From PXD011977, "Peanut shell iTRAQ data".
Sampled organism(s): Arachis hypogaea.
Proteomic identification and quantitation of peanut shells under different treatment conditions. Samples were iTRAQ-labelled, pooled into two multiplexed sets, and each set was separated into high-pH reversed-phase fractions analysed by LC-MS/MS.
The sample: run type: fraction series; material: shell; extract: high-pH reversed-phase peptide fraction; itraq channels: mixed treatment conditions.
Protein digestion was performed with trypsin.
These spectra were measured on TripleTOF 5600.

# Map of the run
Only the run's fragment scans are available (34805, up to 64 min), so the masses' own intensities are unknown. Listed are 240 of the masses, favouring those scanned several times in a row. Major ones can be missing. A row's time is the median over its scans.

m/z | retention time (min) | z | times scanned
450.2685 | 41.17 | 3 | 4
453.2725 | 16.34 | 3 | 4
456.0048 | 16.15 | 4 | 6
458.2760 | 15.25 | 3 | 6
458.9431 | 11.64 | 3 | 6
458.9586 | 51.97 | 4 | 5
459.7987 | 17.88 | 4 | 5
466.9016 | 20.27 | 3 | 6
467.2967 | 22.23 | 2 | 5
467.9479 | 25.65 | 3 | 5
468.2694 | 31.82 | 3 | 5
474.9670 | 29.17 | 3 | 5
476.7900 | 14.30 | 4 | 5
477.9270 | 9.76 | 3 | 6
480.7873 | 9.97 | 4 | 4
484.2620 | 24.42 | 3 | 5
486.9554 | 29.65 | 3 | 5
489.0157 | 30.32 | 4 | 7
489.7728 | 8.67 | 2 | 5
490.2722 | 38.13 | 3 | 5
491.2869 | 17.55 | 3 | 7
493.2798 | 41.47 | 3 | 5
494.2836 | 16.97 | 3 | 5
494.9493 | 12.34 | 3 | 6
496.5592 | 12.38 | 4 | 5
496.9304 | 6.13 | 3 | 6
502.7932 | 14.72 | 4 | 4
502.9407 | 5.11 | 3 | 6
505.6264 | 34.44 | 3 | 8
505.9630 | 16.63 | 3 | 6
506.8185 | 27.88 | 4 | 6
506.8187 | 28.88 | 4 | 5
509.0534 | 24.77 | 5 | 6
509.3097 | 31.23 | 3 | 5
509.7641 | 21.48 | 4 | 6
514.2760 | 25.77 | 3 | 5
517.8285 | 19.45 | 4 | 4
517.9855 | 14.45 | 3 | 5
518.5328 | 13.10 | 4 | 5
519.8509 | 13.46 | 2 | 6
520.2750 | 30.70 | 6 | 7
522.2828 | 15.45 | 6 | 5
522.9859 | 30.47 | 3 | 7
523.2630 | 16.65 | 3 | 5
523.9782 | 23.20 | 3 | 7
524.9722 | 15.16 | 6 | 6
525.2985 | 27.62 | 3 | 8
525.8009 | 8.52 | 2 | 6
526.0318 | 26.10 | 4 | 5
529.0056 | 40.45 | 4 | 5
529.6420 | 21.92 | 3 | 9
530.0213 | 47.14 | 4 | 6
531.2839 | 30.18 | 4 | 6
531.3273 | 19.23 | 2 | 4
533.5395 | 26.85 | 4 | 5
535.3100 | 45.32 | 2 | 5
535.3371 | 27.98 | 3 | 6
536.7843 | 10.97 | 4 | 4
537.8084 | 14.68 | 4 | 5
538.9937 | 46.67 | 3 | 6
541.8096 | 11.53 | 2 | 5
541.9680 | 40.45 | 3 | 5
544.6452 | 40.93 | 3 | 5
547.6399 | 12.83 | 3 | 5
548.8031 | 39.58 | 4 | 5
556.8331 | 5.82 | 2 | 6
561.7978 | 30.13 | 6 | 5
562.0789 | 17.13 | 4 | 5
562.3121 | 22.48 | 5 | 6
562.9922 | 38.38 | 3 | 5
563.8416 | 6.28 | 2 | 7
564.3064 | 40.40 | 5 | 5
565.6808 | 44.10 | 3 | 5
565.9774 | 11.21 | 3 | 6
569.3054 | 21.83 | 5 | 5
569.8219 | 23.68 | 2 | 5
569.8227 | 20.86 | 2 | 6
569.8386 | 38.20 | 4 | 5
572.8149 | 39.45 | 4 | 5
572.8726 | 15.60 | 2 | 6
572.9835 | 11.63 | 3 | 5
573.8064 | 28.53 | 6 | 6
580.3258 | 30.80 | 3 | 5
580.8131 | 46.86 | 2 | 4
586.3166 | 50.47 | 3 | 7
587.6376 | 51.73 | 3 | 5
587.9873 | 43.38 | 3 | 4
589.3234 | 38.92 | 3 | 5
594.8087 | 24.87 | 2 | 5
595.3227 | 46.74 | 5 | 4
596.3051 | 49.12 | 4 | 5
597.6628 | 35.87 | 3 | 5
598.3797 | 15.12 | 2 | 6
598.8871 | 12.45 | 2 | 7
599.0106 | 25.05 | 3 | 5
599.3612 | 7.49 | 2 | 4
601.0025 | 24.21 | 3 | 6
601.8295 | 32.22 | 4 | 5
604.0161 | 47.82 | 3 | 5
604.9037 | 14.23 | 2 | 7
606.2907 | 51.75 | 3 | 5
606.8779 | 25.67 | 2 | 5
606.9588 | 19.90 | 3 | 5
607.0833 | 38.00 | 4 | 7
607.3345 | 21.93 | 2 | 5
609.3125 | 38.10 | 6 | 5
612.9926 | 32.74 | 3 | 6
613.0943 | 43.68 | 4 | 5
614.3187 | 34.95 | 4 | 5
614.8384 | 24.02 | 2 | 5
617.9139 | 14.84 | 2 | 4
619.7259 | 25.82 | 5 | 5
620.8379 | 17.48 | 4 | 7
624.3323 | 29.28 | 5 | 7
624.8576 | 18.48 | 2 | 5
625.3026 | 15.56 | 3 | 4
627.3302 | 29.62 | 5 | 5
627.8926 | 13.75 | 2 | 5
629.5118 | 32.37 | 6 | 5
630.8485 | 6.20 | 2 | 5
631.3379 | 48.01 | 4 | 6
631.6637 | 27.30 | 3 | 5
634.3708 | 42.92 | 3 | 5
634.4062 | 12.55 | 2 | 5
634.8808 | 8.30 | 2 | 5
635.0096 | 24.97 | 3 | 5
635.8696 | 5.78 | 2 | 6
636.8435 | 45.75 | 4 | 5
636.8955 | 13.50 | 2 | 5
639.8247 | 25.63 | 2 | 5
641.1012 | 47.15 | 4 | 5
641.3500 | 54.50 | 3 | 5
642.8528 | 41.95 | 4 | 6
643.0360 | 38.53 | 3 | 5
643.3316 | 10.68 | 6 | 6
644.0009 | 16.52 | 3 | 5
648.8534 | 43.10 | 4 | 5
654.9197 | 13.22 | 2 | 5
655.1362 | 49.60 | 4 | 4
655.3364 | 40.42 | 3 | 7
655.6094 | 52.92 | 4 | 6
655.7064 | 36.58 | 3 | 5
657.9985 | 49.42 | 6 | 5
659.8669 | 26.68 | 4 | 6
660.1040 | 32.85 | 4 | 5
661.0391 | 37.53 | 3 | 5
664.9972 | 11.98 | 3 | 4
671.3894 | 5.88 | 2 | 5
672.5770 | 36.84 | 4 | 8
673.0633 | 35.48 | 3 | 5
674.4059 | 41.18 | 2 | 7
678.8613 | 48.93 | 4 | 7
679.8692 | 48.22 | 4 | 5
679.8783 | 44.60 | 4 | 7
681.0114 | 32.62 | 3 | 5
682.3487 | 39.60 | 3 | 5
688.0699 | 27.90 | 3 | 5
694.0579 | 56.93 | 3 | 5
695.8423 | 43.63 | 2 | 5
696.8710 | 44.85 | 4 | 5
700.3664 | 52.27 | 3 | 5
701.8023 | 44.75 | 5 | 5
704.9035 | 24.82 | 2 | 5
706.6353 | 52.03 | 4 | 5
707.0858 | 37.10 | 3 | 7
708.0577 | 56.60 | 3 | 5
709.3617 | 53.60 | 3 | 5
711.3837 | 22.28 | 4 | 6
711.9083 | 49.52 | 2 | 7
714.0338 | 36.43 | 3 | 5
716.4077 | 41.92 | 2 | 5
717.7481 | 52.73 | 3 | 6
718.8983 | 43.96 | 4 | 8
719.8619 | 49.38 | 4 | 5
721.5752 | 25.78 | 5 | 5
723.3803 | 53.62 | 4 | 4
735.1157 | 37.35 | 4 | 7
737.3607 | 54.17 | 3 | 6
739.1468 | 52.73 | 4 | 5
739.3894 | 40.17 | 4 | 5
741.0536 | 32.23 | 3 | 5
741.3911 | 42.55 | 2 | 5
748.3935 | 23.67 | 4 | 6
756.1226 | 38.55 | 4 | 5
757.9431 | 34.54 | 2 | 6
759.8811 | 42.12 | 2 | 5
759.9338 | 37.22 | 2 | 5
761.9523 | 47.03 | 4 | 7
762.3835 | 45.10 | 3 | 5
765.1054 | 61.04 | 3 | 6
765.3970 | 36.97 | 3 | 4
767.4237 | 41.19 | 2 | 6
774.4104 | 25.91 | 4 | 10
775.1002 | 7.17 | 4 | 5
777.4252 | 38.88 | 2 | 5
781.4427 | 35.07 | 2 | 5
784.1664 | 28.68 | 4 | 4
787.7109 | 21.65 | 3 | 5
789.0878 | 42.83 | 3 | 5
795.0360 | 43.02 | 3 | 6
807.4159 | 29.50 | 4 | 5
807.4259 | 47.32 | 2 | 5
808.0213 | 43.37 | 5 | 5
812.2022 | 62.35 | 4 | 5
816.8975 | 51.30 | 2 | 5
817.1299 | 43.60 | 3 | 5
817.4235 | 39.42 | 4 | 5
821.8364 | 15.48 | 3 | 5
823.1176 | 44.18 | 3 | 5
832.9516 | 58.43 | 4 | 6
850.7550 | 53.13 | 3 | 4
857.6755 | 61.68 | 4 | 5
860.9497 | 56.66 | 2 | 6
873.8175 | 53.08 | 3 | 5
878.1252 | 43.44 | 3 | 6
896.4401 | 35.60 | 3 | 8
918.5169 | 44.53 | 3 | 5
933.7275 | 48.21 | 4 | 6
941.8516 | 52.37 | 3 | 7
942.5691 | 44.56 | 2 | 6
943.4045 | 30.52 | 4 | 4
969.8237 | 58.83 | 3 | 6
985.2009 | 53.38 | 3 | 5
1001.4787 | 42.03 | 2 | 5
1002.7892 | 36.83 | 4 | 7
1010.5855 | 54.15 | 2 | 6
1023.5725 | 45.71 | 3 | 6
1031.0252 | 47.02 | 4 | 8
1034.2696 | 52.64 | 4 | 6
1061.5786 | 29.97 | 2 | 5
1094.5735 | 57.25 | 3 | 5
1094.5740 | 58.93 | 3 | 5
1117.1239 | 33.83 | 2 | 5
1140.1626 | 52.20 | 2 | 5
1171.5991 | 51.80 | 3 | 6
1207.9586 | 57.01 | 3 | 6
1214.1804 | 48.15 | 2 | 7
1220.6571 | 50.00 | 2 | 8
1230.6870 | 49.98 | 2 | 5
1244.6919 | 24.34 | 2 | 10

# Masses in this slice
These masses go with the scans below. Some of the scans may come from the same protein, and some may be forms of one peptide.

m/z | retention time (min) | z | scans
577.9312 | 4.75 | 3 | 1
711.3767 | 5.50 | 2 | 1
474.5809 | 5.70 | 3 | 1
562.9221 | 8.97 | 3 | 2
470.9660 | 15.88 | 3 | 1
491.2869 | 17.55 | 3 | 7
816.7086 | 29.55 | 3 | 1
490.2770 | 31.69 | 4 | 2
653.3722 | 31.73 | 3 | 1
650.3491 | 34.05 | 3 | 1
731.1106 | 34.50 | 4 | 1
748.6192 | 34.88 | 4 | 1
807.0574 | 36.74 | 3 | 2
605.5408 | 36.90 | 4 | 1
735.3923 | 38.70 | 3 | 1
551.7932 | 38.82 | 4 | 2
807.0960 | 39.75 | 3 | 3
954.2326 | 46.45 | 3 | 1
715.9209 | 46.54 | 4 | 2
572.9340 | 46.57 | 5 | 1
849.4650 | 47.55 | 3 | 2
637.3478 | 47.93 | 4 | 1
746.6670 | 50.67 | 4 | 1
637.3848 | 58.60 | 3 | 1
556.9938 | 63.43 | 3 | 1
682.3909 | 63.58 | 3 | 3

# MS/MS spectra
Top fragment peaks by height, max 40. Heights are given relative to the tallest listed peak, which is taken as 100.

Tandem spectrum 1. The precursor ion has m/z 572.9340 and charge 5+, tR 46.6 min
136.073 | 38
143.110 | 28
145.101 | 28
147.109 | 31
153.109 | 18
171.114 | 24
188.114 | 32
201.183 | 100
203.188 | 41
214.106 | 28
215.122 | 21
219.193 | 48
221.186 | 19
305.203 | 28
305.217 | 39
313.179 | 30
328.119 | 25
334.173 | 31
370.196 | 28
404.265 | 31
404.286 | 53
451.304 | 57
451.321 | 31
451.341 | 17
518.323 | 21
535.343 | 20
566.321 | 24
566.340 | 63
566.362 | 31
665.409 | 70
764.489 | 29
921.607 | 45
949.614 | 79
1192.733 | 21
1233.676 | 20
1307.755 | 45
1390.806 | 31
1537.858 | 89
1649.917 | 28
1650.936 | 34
Assigned peaks: imm Y 136.073; int(IYG) 334.173; b1 404.286; y1 451.321; b3 518.323; y2 566.340; y3 665.409; y4 764.489; b6 1192.733; b7 1307.755; b8-H2O 1390.806; b9 1537.858; b10 1650.936
Hits:
1. (itraq8)-VGGK(itraq8)LEDTELIYGIVVDK(itraq8), firm

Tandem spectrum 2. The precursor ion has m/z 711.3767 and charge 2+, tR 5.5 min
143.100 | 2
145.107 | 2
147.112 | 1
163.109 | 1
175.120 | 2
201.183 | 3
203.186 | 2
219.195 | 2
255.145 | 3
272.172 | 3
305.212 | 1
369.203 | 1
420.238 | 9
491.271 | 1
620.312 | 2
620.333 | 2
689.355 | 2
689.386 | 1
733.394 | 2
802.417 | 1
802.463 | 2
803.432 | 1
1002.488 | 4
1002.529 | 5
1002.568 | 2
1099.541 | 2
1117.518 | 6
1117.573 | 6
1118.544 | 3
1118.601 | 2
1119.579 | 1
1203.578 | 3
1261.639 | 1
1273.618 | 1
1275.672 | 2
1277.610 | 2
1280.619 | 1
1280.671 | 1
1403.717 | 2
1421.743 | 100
Assigned peaks: y1 175.120; y2-NH3 255.145; y2 272.172; cleaved tag 305.212; b1 420.238; b2 491.271; b3 620.312; y6 689.355; b4 733.394; y9 1002.529; parent 1421.743
Hits:
1. (itraq8)-DAEITTTNPR, good

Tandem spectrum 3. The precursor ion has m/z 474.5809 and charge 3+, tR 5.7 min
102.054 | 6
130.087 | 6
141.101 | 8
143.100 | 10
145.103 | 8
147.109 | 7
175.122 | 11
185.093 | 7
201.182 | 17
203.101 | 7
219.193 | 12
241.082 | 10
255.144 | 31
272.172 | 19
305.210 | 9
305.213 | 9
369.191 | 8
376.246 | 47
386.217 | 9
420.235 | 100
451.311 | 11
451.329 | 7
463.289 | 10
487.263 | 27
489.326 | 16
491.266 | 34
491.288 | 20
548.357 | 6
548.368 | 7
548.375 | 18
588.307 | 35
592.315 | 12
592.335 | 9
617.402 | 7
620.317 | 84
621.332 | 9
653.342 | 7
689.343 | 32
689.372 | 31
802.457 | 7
The same neutral mass as scan 2, in a different charge state and at about the same time. Recurring here: scan 2's b1, b3, y1 and y2.
Assigned peaks: imm E 102.054; y1 175.122; y2-NH3 255.144; y2 272.172; cleaved tag 305.213; y3-NH3 369.191; y3 386.217; b1 420.235; a2 463.289; y4 487.263; y5 588.307; a3 592.315; b3 620.317; y7 802.457
Hits:
1. (itraq8)-DAEITTTNPR, firm

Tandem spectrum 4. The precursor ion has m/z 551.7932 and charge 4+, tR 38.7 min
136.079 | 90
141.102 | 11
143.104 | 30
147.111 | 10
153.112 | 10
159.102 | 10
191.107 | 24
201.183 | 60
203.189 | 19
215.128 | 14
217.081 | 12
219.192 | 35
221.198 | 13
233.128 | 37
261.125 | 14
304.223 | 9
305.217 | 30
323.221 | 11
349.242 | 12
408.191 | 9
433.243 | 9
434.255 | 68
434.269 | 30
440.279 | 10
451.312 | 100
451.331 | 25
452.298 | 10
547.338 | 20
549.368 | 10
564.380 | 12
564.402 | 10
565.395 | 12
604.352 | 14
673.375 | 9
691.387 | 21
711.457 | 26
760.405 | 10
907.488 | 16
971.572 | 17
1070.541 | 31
Assigned peaks: imm Y 136.079; int(SE) 217.081; int(PYF) 408.191; b1 434.255; y1 451.312; b2 547.338; y2 564.402; b3 604.352; b4-H2O 673.375; b4 691.387; y3 711.457; b5-H2O 760.405; y5 971.572; b7 1070.541
Hits:
1. (itraq8)-ELGSSEYYPYFIK(itraq8), firm

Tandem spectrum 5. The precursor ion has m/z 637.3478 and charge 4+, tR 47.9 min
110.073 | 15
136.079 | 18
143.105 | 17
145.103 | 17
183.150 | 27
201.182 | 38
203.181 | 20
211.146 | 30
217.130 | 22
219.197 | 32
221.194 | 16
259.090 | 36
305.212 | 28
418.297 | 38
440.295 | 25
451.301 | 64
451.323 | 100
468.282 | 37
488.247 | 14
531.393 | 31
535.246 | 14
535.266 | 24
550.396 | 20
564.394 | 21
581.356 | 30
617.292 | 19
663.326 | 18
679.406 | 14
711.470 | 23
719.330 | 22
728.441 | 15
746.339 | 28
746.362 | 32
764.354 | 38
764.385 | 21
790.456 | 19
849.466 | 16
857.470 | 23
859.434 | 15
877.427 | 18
Assigned peaks: cleaved tag 305.212; y1 451.323; int(PLYN) 488.247; b2 535.266; y2 564.394; int(PLYNE) 617.292; b4 663.326; y3 711.470; b5-H2O 746.362; b5 764.385; parent^3 849.466; b6-H2O 859.434
Hits:
1. (itraq8)-DDAGTIITQPLYNEFLK(itraq8), good

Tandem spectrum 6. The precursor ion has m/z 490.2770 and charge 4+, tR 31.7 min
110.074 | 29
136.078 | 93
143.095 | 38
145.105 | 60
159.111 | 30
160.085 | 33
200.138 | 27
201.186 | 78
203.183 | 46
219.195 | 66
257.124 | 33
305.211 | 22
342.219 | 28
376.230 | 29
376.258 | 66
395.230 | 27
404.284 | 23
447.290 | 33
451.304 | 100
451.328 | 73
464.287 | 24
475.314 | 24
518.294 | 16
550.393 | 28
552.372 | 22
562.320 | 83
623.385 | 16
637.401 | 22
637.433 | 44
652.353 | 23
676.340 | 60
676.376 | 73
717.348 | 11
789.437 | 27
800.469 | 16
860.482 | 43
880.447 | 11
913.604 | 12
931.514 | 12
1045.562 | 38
Assigned peaks: imm Y 136.078; int(AAN) 257.124; b2 447.290; y2 550.393; b3 562.320; b5 789.437; y4 800.469; b6 860.482; b7 931.514; b8 1045.562
Hits:
1. (itraq8)-AADNIAANLYSVK(itraq8), firm

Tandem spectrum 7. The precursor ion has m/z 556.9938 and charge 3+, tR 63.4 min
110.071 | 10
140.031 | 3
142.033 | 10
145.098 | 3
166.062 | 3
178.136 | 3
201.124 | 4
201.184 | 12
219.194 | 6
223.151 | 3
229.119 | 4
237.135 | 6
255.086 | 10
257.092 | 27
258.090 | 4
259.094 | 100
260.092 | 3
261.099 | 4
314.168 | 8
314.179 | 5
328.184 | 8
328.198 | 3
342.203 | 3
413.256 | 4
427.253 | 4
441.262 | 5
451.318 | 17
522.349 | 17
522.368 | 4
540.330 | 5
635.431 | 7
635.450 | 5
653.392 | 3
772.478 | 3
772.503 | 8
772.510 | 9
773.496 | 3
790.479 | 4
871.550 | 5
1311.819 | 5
Assigned peaks: no ion series assigned
Hits: no confident match

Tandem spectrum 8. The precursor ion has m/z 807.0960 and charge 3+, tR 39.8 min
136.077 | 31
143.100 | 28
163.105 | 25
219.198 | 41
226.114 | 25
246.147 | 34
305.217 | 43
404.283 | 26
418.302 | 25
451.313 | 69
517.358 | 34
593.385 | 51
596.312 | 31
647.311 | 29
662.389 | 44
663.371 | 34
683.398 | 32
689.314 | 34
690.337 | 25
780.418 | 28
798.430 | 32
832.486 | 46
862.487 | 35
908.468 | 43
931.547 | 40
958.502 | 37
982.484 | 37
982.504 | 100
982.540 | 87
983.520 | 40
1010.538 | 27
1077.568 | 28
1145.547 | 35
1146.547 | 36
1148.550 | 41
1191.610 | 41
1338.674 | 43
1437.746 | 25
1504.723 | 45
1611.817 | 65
Assigned peaks: b1 418.302; b2 517.358; b5 862.487; y10 982.540; b7 1077.568; b8 1191.610; b9 1338.674; b10 1437.746
Hits:
1. (itraq8)-LVEESTNNFVPSN(deam)GALGPIR, tentative

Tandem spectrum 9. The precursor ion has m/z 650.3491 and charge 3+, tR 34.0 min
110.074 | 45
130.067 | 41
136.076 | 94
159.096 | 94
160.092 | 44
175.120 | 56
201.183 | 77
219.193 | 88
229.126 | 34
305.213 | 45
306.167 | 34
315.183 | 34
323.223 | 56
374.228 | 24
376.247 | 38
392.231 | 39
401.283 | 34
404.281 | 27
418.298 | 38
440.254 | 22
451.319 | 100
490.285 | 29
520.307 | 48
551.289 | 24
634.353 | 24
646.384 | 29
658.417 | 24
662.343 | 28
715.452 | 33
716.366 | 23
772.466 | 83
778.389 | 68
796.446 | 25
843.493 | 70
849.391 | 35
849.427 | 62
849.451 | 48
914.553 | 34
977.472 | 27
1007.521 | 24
Assigned peaks: y1 175.120; cleaved tag 305.213; y3 401.283; b2 520.307; y6 658.417; y7 715.452; y8 772.466; b4 778.389; y9 843.493; b5 849.427; y10 914.553
Hits:
1. (itraq8)-SQEEAWAAGGSGILLR, firm

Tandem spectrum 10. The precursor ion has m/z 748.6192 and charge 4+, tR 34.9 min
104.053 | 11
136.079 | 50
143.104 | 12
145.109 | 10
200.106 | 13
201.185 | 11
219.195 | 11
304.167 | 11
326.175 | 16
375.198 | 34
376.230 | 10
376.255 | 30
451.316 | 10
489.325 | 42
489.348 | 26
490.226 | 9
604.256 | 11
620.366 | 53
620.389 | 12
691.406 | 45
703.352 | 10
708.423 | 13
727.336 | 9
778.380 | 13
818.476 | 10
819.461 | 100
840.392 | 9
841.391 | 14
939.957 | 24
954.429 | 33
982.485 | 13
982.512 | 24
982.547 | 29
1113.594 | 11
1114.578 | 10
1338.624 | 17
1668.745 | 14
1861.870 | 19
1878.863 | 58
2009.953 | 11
Assigned peaks: imm M 104.053; y3 375.198; b1 376.255; b2 489.325; y4 490.226; y5 604.256; b3 620.366; b4 691.406; b5 819.461; y7 840.392; y17^2 939.957; y8 954.429; b6 982.547; b7 1113.594; y12 1338.624; y15 1668.745; y17-NH3 1861.870; y17 1878.863; y18 2009.953
Hits:
1. (itraq8)-AIMAQYMPLDSQGEVVNHVNDERA, firm

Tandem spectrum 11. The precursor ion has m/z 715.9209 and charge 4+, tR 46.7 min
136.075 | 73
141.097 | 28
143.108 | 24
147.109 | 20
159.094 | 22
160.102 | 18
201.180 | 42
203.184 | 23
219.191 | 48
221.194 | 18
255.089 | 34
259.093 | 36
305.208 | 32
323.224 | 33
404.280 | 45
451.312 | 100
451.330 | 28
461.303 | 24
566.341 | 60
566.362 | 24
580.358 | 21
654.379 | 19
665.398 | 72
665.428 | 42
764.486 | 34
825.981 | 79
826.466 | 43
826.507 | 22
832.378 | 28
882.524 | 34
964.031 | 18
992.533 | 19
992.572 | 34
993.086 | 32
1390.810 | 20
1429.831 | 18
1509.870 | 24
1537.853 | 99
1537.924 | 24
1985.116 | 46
The same neutral mass as scan 1, in a different charge state and at about the same time. Recurring here: that scan's b1, b9, y1, y2 and y4.
Assigned peaks: imm Y 136.075; b1 404.280; y1 451.312; b2 461.303; y2 566.341; y4 764.486; b10^2 825.981; y12-NH3^2 826.466; b11^2 882.524; b13^2 992.572; b8-H2O 1390.810; a9 1509.870; b9 1537.853
Hits:
1. (itraq8)-VGGK(itraq8)LEDTELIYGIVVDK(itraq8), firm

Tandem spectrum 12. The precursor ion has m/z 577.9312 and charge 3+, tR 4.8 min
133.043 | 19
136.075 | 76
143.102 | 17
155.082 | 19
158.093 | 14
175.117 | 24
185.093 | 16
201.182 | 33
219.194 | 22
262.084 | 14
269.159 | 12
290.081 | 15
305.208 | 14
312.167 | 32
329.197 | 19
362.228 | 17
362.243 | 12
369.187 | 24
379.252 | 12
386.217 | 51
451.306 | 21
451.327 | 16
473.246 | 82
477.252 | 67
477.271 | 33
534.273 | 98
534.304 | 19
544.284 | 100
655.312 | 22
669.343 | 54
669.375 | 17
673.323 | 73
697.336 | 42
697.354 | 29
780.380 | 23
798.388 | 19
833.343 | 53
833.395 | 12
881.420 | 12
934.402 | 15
Assigned peaks: imm C(cam) 133.043; imm Y 136.075; int(GP) 155.082; y1-NH3 158.093; y1 175.117; int(TC(cam)) 262.084; int(C(cam)E) 290.081; y3-NH3 312.167; y3 329.197; b1 362.228; y4-NH3 369.187; y4 386.217; y5 473.246; b2 477.252; b3 534.273; y6 544.284; y7-H2O 655.312; a4 669.343; y7 673.323; b4 697.354; b5-H2O 780.380; b5 798.388; y8 833.343; b6-H2O 881.420; y9 934.402
Hits:
1. (itraq8)-GDGYTTC(cam)EASGPGR, firm

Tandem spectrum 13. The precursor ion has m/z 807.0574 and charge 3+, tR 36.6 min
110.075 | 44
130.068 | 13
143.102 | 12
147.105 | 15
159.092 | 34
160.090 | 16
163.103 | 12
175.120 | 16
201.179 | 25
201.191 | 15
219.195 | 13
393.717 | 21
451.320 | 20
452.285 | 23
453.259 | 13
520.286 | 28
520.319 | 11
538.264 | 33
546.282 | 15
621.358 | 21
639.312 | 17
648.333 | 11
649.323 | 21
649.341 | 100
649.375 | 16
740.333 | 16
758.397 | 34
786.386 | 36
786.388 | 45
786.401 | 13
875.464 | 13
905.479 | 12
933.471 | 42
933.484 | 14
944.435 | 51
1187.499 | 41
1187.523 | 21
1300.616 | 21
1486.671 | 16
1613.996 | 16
Assigned peaks: imm W 159.092; y1 175.120; y4 538.264; a3 621.358; y5 639.312; b3 649.341; b4 786.401; a5 905.479; b5 933.471; y8 944.435; y10 1187.523; y11 1300.616; y12 1486.671
Hits:
1. (itraq8)-TNEHFWLNEGFTTYAER, firm

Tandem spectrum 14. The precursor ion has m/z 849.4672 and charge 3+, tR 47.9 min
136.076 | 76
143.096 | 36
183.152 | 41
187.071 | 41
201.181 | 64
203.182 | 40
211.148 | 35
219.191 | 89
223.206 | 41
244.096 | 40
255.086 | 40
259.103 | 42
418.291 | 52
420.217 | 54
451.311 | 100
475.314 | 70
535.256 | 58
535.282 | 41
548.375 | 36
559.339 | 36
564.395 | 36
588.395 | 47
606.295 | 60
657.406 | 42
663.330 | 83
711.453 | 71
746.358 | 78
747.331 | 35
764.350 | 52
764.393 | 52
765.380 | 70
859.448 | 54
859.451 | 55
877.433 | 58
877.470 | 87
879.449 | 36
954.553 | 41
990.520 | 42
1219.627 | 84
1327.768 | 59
The same neutral mass as scan 5, at another charge and at about the same time. Recurring here: that scan's b2, b4, y1, y2 and y3.
Assigned peaks: imm Y 136.076; y1 451.311; b2 535.256; y2 564.395; b3 606.295; b4 663.330; y3 711.453; b5-H2O 746.358; b5 764.350; b6-H2O 859.448; b6 877.470; y5 954.553; b7 990.520; b9 1219.627; y8 1327.768
Hits:
1. (itraq8)-DDAGTIITQPLYNEFLK(itraq8), firm

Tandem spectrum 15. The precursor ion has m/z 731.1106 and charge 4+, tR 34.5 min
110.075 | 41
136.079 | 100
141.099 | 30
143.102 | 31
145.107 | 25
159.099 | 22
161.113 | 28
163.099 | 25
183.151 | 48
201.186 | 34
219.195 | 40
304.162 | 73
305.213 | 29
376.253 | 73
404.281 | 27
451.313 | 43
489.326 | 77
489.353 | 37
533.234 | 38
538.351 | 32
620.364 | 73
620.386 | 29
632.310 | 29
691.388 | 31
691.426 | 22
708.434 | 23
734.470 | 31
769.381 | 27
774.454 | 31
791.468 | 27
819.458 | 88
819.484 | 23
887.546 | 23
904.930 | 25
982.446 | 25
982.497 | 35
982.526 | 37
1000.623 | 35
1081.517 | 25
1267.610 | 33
Assigned peaks: imm Y 136.079; y2 304.162; cleaved tag 305.213; b1 376.253; b2 489.326; y4 533.234; b3 620.364; y5 632.310; a5 791.468; b5 819.458; b6 982.526; y9 1081.517; y11 1267.610
Hits:
1. (itraq8)-AIMAQYMPLDSQGEVVNHVNDER picked at isotope +1, fair
2. (itraq8)-AIMAQYMPLDSQ(deam)GEVVNHVNDER, speculative

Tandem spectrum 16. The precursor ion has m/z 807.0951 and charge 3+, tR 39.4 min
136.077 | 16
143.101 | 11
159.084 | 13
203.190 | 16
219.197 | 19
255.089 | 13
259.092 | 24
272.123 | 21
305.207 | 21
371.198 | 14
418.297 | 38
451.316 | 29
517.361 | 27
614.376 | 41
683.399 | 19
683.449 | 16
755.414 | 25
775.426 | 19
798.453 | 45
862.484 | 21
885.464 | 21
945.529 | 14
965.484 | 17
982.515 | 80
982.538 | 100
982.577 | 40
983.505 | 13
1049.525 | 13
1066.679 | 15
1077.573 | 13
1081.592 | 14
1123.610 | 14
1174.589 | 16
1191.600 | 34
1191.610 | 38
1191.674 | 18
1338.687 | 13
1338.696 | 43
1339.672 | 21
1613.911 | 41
Assigned peaks: b1 418.297; b2 517.361; y8 798.453; b5 862.484; y9 885.464; b6-H2O 945.529; y10 982.538; b7 1077.573; y11 1081.592; b8-NH3 1174.589; b8 1191.610; b9 1338.687
Hits:
1. (itraq8)-LVEESTNNFVPSN(deam)GALGPIR, tentative

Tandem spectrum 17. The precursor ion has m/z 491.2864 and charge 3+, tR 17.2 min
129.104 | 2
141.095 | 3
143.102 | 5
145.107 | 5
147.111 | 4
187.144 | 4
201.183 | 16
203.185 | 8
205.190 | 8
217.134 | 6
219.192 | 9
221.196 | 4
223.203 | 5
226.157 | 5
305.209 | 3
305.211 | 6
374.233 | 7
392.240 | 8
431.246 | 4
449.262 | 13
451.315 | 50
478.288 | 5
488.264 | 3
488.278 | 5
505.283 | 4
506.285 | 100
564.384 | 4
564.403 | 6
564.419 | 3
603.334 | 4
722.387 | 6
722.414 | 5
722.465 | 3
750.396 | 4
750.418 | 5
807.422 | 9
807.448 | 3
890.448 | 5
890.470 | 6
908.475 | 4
Assigned peaks: y1^2 226.157; cleaved tag 305.211; b1 392.240; b2-H2O 431.246; b2 449.262; y1 451.315; a3 478.288; b3-H2O 488.278; b3 506.285; y2 564.403; b4 603.334; y4 722.465; b5 750.396; b6 807.422; b7-H2O 890.470; b7 908.475
Hits:
1. (itraq8)-SGGPFGTIK(itraq8), firm

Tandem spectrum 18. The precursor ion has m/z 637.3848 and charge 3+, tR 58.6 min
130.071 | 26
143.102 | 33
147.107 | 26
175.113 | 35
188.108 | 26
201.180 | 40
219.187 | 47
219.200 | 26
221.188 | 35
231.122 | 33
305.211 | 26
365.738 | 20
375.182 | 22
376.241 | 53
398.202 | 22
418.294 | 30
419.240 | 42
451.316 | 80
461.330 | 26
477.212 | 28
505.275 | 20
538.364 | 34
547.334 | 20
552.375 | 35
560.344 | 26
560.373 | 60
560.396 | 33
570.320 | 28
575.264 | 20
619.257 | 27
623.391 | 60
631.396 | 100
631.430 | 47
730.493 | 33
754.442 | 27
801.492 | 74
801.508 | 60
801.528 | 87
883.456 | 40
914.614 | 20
Assigned peaks: cleaved tag 305.211; y1 451.316; a2 461.330; y2 552.375; b3 560.373; y3 623.391; b4 631.396; y4 754.442; b6 801.508; b7 914.614
Hits:
1. (itraq8)-ALAAVALLEMATK(itraq8), firm

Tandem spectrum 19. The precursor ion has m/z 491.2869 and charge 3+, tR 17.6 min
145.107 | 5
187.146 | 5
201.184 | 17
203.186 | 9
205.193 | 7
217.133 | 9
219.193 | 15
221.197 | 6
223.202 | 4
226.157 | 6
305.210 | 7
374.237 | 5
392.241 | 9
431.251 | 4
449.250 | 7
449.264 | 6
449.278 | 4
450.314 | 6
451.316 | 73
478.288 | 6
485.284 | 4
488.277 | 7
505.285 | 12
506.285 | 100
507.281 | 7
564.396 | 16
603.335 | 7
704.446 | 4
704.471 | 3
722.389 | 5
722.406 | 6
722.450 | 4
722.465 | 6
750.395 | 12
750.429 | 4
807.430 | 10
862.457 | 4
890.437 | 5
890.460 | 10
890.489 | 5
Same precursor as scan 17 and at about the same time. The peaks in common include that scan's b3, b4, b5, b6, y1, y1^2, y2 and y4.
Assigned peaks: y1^2 226.157; cleaved tag 305.210; b1 392.241; b2-H2O 431.251; b2 449.264; y1 451.316; a3 478.288; parent-H2O^3 485.284; b3-H2O 488.277; b3 506.285; y2 564.396; b4 603.335; y4-H2O 704.471; a5 722.406; y4 722.465; b5 750.395; b6 807.430; b7-H2O 890.460
Hits:
1. (itraq8)-SGGPFGTIK(itraq8), firm

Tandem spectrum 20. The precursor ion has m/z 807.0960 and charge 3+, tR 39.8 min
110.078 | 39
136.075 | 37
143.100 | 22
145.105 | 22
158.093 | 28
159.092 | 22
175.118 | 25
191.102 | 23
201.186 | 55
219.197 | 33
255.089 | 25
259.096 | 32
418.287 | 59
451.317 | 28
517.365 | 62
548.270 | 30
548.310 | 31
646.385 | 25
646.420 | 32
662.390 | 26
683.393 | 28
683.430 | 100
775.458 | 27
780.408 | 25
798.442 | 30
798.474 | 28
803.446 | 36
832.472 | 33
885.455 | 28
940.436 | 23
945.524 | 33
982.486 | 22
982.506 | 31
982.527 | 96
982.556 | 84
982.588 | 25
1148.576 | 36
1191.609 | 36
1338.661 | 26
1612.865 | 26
Assigned peaks: y1-NH3 158.093; y1 175.118; b2 517.365; y7 683.430; b4 775.458; y8 798.442; b6-H2O 945.524; y10 982.527; b8 1191.609; b9 1338.661
Hits:
1. (itraq8)-LVEESTNNFVPSN(deam)GALGPIR, fair

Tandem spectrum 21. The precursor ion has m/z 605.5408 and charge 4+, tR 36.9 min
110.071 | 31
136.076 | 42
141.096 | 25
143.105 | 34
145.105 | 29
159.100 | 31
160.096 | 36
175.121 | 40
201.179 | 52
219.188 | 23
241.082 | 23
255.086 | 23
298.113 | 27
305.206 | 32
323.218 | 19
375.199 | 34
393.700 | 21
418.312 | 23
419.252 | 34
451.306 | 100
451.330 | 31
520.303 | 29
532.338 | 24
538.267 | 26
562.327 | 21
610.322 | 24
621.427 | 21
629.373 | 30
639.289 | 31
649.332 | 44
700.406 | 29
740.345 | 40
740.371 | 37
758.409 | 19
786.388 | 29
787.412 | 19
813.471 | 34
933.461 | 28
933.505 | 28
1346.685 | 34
Same neutral mass as scan 13, in a different charge state and at about the same time. The peaks in common include scan 13's b5, y1 and y4.
Assigned peaks: imm H 110.071; imm Y 136.076; y1 175.121; y3 375.199; b4^2 393.700; b2 520.303; y4 538.267; y6 740.345; b5 933.461; b8 1346.685
Hits:
1. (itraq8)-TNEHFWLNEGFTTYAER, firm

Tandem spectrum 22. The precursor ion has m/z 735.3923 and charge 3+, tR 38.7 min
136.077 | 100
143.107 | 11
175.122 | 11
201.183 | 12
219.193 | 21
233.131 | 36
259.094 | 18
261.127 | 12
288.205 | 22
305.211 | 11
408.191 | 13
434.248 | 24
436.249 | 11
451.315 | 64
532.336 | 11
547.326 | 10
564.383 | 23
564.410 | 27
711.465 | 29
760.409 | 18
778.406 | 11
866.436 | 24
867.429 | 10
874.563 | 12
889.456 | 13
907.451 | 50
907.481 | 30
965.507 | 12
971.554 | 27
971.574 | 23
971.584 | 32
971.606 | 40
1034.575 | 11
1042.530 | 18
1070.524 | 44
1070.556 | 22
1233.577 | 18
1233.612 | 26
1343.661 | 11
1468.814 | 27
The same neutral mass as scan 4, at another charge and at about the same time. The peaks in common include that scan's b1, b2, b7, y1, y2, y3 and y5.
Assigned peaks: imm Y 136.077; cleaved tag 305.211; int(PYF) 408.191; b1 434.248; y1 451.315; b2 547.326; y2 564.410; y3 711.465; b5-H2O 760.409; b5 778.406; b6-H2O 889.456; b6 907.481; y5 971.584; a7 1042.530; b7 1070.524; b8 1233.577
Hits:
1. (itraq8)-ELGSSEYYPYFIK(itraq8), firm

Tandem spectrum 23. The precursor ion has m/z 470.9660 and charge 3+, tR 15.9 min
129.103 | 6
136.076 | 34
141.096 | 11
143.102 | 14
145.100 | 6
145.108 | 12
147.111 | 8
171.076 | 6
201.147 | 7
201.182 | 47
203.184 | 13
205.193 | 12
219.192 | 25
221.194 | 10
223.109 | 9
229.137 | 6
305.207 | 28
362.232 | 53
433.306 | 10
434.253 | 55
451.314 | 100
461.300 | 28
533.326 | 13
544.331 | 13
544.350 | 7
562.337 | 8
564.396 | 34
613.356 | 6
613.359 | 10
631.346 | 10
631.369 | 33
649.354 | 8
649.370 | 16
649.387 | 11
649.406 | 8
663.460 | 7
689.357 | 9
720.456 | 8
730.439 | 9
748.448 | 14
Assigned peaks: b1 362.232; a2 433.306; y1 451.314; b2 461.300; b3-H2O 544.331; b3 562.337; y2 564.396; b4-H2O 631.369; b4 649.387; y3 663.460; a5 720.456; b5-H2O 730.439; b5 748.448
Hits:
1. (itraq8)-GVTSVVIK(itraq8), firm

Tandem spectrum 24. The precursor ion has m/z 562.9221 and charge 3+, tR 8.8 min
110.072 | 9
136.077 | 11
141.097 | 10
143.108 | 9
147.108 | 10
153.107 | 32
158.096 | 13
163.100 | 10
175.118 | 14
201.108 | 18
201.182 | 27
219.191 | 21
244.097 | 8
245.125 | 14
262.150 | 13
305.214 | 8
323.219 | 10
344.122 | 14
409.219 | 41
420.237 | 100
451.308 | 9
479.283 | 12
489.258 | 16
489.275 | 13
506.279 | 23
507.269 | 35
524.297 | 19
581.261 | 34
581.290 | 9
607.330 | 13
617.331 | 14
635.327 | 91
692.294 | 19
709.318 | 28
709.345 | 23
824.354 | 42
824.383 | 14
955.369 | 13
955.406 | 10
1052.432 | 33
Assigned peaks: y1 175.118; y2-NH3 245.125; y2 262.150; cleaved tag 305.214; y3 409.219; b1 420.237; a2 479.283; b2-H2O 489.258; b2 507.269; y5 581.261; a3 607.330; b3 635.327; y6-NH3 692.294; y6 709.318; y7 824.354; y8 955.406; y9 1052.432
Hits:
1. (itraq8)-DSQPMDQGDFSR, firm

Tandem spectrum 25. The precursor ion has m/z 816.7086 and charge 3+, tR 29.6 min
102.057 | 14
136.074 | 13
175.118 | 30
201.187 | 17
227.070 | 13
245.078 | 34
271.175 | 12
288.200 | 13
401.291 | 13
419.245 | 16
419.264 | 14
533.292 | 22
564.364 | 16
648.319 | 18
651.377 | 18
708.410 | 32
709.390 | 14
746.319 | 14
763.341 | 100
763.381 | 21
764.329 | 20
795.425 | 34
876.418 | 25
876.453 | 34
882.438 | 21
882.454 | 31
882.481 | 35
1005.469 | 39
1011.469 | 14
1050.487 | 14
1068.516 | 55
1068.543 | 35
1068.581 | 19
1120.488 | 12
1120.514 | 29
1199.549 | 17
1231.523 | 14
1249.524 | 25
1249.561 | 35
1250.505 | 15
Assigned peaks: imm Y 136.074; y1 175.118; int(ED) 245.078; y2-NH3 271.175; y2 288.200; y3 401.291; b1 419.264; b2 533.292; b3 648.319; y5 651.377; y6 708.410; b4-NH3 746.319; b4 763.341; y7 795.425; b5 876.453; y8 882.481; b6 1005.469; y10 1068.543; b7 1120.514; y11 1199.549; b8-H2O 1231.523; b8 1249.561
Hits:
1. (itraq8)-NNDDLEDEMGESSGSYIIR, firm

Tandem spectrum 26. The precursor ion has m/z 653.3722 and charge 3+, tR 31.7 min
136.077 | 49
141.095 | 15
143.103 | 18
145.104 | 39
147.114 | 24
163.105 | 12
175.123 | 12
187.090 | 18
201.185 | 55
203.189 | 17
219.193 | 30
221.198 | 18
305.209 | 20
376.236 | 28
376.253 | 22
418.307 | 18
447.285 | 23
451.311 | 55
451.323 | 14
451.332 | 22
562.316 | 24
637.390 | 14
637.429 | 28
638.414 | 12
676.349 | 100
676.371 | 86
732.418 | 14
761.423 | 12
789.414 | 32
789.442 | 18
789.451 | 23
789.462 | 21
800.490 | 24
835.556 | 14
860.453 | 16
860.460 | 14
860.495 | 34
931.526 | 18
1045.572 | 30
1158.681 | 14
The same neutral mass as scan 6, at another charge and at about the same time. Shared peaks include that scan's b2, b3, b5, b6, b7 and b8.
Assigned peaks: imm Y 136.077; b1 376.253; b2 447.285; y1 451.323; b3 562.316; y3 637.429; b4 676.349; b5 789.442; y4 800.490; b6 860.495; b7 931.526; b8 1045.572
Hits:
1. (itraq8)-AADNIAANLYSVK(itraq8), firm

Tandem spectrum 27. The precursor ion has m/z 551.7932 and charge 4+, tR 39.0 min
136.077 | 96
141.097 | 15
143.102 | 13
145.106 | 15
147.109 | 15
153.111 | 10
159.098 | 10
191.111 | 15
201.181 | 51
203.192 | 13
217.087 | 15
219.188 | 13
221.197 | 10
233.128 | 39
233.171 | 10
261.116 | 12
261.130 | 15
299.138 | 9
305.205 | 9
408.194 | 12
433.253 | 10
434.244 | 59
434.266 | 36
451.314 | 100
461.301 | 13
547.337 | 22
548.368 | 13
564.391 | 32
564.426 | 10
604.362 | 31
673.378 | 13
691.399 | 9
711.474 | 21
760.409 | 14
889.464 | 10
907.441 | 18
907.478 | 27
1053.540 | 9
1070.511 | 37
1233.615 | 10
Same precursor as scan 4 and at about the same time. Shared peaks include scan 4's b2, b3, b4, y1 and y3.
Assigned peaks: imm Y 136.077; int(PYF) 408.194; y1 451.314; b2 547.337; b3 604.362; b4-H2O 673.378; b4 691.399; y3 711.474; b5-H2O 760.409; b6-H2O 889.464; b6 907.478; b7 1070.511; b8 1233.615
Hits:
1. (itraq8)-ELGSSEYYPYFIK(itraq8), firm

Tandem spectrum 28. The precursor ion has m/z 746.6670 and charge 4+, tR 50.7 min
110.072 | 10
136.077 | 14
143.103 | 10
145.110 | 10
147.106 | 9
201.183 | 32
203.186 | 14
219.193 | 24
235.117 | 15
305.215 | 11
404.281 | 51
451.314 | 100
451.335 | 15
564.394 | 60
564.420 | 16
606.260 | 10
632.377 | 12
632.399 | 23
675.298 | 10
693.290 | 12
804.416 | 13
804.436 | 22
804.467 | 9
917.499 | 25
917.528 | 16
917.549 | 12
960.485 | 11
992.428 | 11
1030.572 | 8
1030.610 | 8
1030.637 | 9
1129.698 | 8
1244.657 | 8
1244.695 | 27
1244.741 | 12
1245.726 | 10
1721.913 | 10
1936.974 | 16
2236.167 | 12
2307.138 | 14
Assigned peaks: imm H 110.072; int(PH) 235.117; cleaved tag 305.215; b1 404.281; y1 451.314; y2 564.394; int(PHDQQ) 606.260; b3 632.399; b5 804.436; b6 917.528; y6-NH3 917.549; b15-NH3^2 960.485; b7 1030.610; y7-NH3 1030.637; b8 1129.698; b9 1244.695; y9-H2O 1244.741; y9-NH3 1245.726; b13 1721.913; b15 1936.974; b18 2236.167; b19 2307.138
Hits:
1. (itraq8)-VLDN(deam)GLLVDPHDQQSIADALLK(itraq8), good

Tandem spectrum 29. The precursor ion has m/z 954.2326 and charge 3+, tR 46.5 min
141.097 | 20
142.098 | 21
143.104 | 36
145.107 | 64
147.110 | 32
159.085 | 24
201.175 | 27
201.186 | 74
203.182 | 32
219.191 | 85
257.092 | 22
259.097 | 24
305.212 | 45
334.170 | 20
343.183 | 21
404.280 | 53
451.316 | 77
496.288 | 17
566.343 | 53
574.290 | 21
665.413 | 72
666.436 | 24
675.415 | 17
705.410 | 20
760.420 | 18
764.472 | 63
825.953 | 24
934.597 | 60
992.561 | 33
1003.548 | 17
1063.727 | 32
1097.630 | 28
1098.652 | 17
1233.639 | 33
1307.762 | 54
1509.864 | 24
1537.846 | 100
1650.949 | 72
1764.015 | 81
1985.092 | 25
The same neutral mass as scan 11, at another charge and at about the same time. Recurring here: that scan's b1, b9, b13^2, y1, y2 and y4.
Assigned peaks: cleaved tag 305.212; b1 404.280; y1 451.316; y2 566.343; y3 665.413; b9-H2O^2 760.420; y4 764.472; y12-H2O^2 825.953; y6 934.597; b13^2 992.561; b5 1063.727; y7 1097.630; b15^2 1098.652; b7 1307.762; a9 1509.864; b9 1537.846; b10 1650.949; b11 1764.015
Hits:
1. (itraq8)-VGGK(itraq8)LEDTELIYGIVVDK(itraq8), firm

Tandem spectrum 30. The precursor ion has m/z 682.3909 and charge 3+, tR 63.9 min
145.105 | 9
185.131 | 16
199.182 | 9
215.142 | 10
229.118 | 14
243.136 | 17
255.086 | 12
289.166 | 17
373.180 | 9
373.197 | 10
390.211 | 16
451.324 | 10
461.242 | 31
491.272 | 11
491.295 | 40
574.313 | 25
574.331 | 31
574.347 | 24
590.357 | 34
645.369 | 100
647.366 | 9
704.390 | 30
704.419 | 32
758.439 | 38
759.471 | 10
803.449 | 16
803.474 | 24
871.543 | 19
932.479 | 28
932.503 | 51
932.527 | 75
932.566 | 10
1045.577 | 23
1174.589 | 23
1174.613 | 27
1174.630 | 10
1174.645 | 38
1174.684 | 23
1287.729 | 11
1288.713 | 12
Assigned peaks: int(VE) 229.118; int(EL) 243.136; y3 289.166; y4-NH3 373.180; y4 390.211; y5 461.242; b1 491.295; y6 574.331; b2 590.357; y7 645.369; b4 704.390; y8 758.439; b5 803.474; y9 871.543; b6 932.503; b8 1174.645; b9 1287.729
Hits:
1. (itraq8)-WVGGVELELIAIATGGR, firm

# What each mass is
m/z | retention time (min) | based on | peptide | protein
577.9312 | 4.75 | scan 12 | (itraq8)-GDGYTTC(cam)EASGPGR | EGF-like domain-containing protein (A0A445BF67)
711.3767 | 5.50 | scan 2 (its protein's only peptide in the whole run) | (itraq8)-DAEITTTNPR | Alpha/beta hydrolase fold-3 domain-containing protein (A0A444X1S9) (rests on one peptide)
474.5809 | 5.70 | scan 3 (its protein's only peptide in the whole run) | (itraq8)-DAEITTTNPR | Alpha/beta hydrolase fold-3 domain-containing protein (A0A444X1S9) (rests on one peptide)
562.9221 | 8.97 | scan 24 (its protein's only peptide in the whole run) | (itraq8)-DSQPMDQGDFSR | Putative dolichyl-diphosphooligosaccharide--protein glycosyltransferase subunit 3B (A0A444XVL2) (rests on one peptide)
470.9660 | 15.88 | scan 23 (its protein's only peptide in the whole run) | (itraq8)-GVTSVVIK(itraq8) | Ferredoxin-thioredoxin reductase catalytic chain, chloroplastic (A0A444Z2C9) (rests on one peptide)
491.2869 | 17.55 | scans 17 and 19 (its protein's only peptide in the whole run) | (itraq8)-SGGPFGTIK(itraq8) | L-ascorbate peroxidase (A0A445E4E5) (rests on one peptide)
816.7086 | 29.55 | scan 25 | (itraq8)-NNDDLEDEMGESSGSYIIR | Sucrose-phosphate synthase (A0A445EMT6)
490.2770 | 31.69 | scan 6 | (itraq8)-AADNIAANLYSVK(itraq8) | Photosynthesis system II assembly factor Ycf48/Hcf136-like domain-containing protein (A0A445A7Z3)
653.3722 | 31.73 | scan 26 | (itraq8)-AADNIAANLYSVK(itraq8) | Photosynthesis system II assembly factor Ycf48/Hcf136-like domain-containing protein (A0A445A7Z3)
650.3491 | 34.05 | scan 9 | (itraq8)-SQEEAWAAGGSGILLR | Photosynthesis system II assembly factor Ycf48/Hcf136-like domain-containing protein (A0A445A7Z3)
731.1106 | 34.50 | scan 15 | (itraq8)-AIMAQYMPLDSQGEVVNHVNDER picked at isotope +1 (uncertain) | EGF-like domain-containing protein (A0A445BF67)
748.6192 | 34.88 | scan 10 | (itraq8)-AIMAQYMPLDSQGEVVNHVNDERA | EGF-like domain-containing protein (A0A445BF67)
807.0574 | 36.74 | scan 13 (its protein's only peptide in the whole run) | (itraq8)-TNEHFWLNEGFTTYAER | Leucine aminopeptidase (A0A444XUU8) (rests on one peptide)
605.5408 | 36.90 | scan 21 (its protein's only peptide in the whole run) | (itraq8)-TNEHFWLNEGFTTYAER | Leucine aminopeptidase (A0A444XUU8) (rests on one peptide)
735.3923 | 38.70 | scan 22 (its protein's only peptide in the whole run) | (itraq8)-ELGSSEYYPYFIK(itraq8) | MI domain-containing protein (A0A445ATC1) (rests on one peptide)
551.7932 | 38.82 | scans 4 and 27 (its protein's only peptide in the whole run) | (itraq8)-ELGSSEYYPYFIK(itraq8) | MI domain-containing protein (A0A445ATC1) (rests on one peptide)
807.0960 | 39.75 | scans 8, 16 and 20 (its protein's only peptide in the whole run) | (itraq8)-LVEESTNNFVPSN(deam)GALGPIR (uncertain) | N-alpha-acetyltransferase (A0A445BQD0), if the peptide is right (rests on one peptide)
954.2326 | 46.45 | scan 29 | (itraq8)-VGGK(itraq8)LEDTELIYGIVVDK(itraq8) | T-complex protein 1 subunit epsilon (A0A444X0C6)
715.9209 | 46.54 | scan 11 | (itraq8)-VGGK(itraq8)LEDTELIYGIVVDK(itraq8) | T-complex protein 1 subunit epsilon (A0A444X0C6)
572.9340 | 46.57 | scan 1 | (itraq8)-VGGK(itraq8)LEDTELIYGIVVDK(itraq8) | T-complex protein 1 subunit epsilon (A0A444X0C6)
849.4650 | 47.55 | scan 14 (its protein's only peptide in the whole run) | (itraq8)-DDAGTIITQPLYNEFLK(itraq8) | chi2;2 (rests on one peptide)
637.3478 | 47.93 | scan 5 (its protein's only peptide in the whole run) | (itraq8)-DDAGTIITQPLYNEFLK(itraq8) | chi2;2 (rests on one peptide)
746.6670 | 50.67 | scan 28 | (itraq8)-VLDN(deam)GLLVDPHDQQSIADALLK(itraq8) | Sucrose-phosphate synthase (A0A445EMT6)
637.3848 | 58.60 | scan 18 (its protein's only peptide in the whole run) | (itraq8)-ALAAVALLEMATK(itraq8) | Nudix hydrolase domain-containing protein (A0A445ER95) (rests on one peptide)
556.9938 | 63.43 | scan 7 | unassigned | -
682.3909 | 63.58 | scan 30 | (itraq8)-WVGGVELELIAIATGGR | T-complex protein 1 subunit epsilon (A0A444X0C6)

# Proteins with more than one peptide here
- Scans 1, 11, 29 and 30: 2 peptides of T-complex protein 1 subunit epsilon (Ahy_B10g101769, A0A444X0C6). These scans cover residues 211-228 and 320-336 of its 591 residues.
- Scans 6, 9 and 26: 2 peptides of Photosynthesis system II assembly factor Ycf48/Hcf136-like domain-containing protein (Ahy_B03g067815, A0A445A7Z3). These scans cover residues 355-370 and 383-395 of its 416 residues.
- Scans 10, 12 and 15: 3 peptides of EGF-like domain-containing protein (Ahy_A09g042227, A0A445BF67). These scans cover residues 482-495 and 629-652 of its 652 residues.
- Scans 25 and 28: 2 peptides of Sucrose-phosphate synthase (Ahy_A01g001265, A0A445EMT6). These scans cover residues 240-258 and 608-629 of its 1057 residues.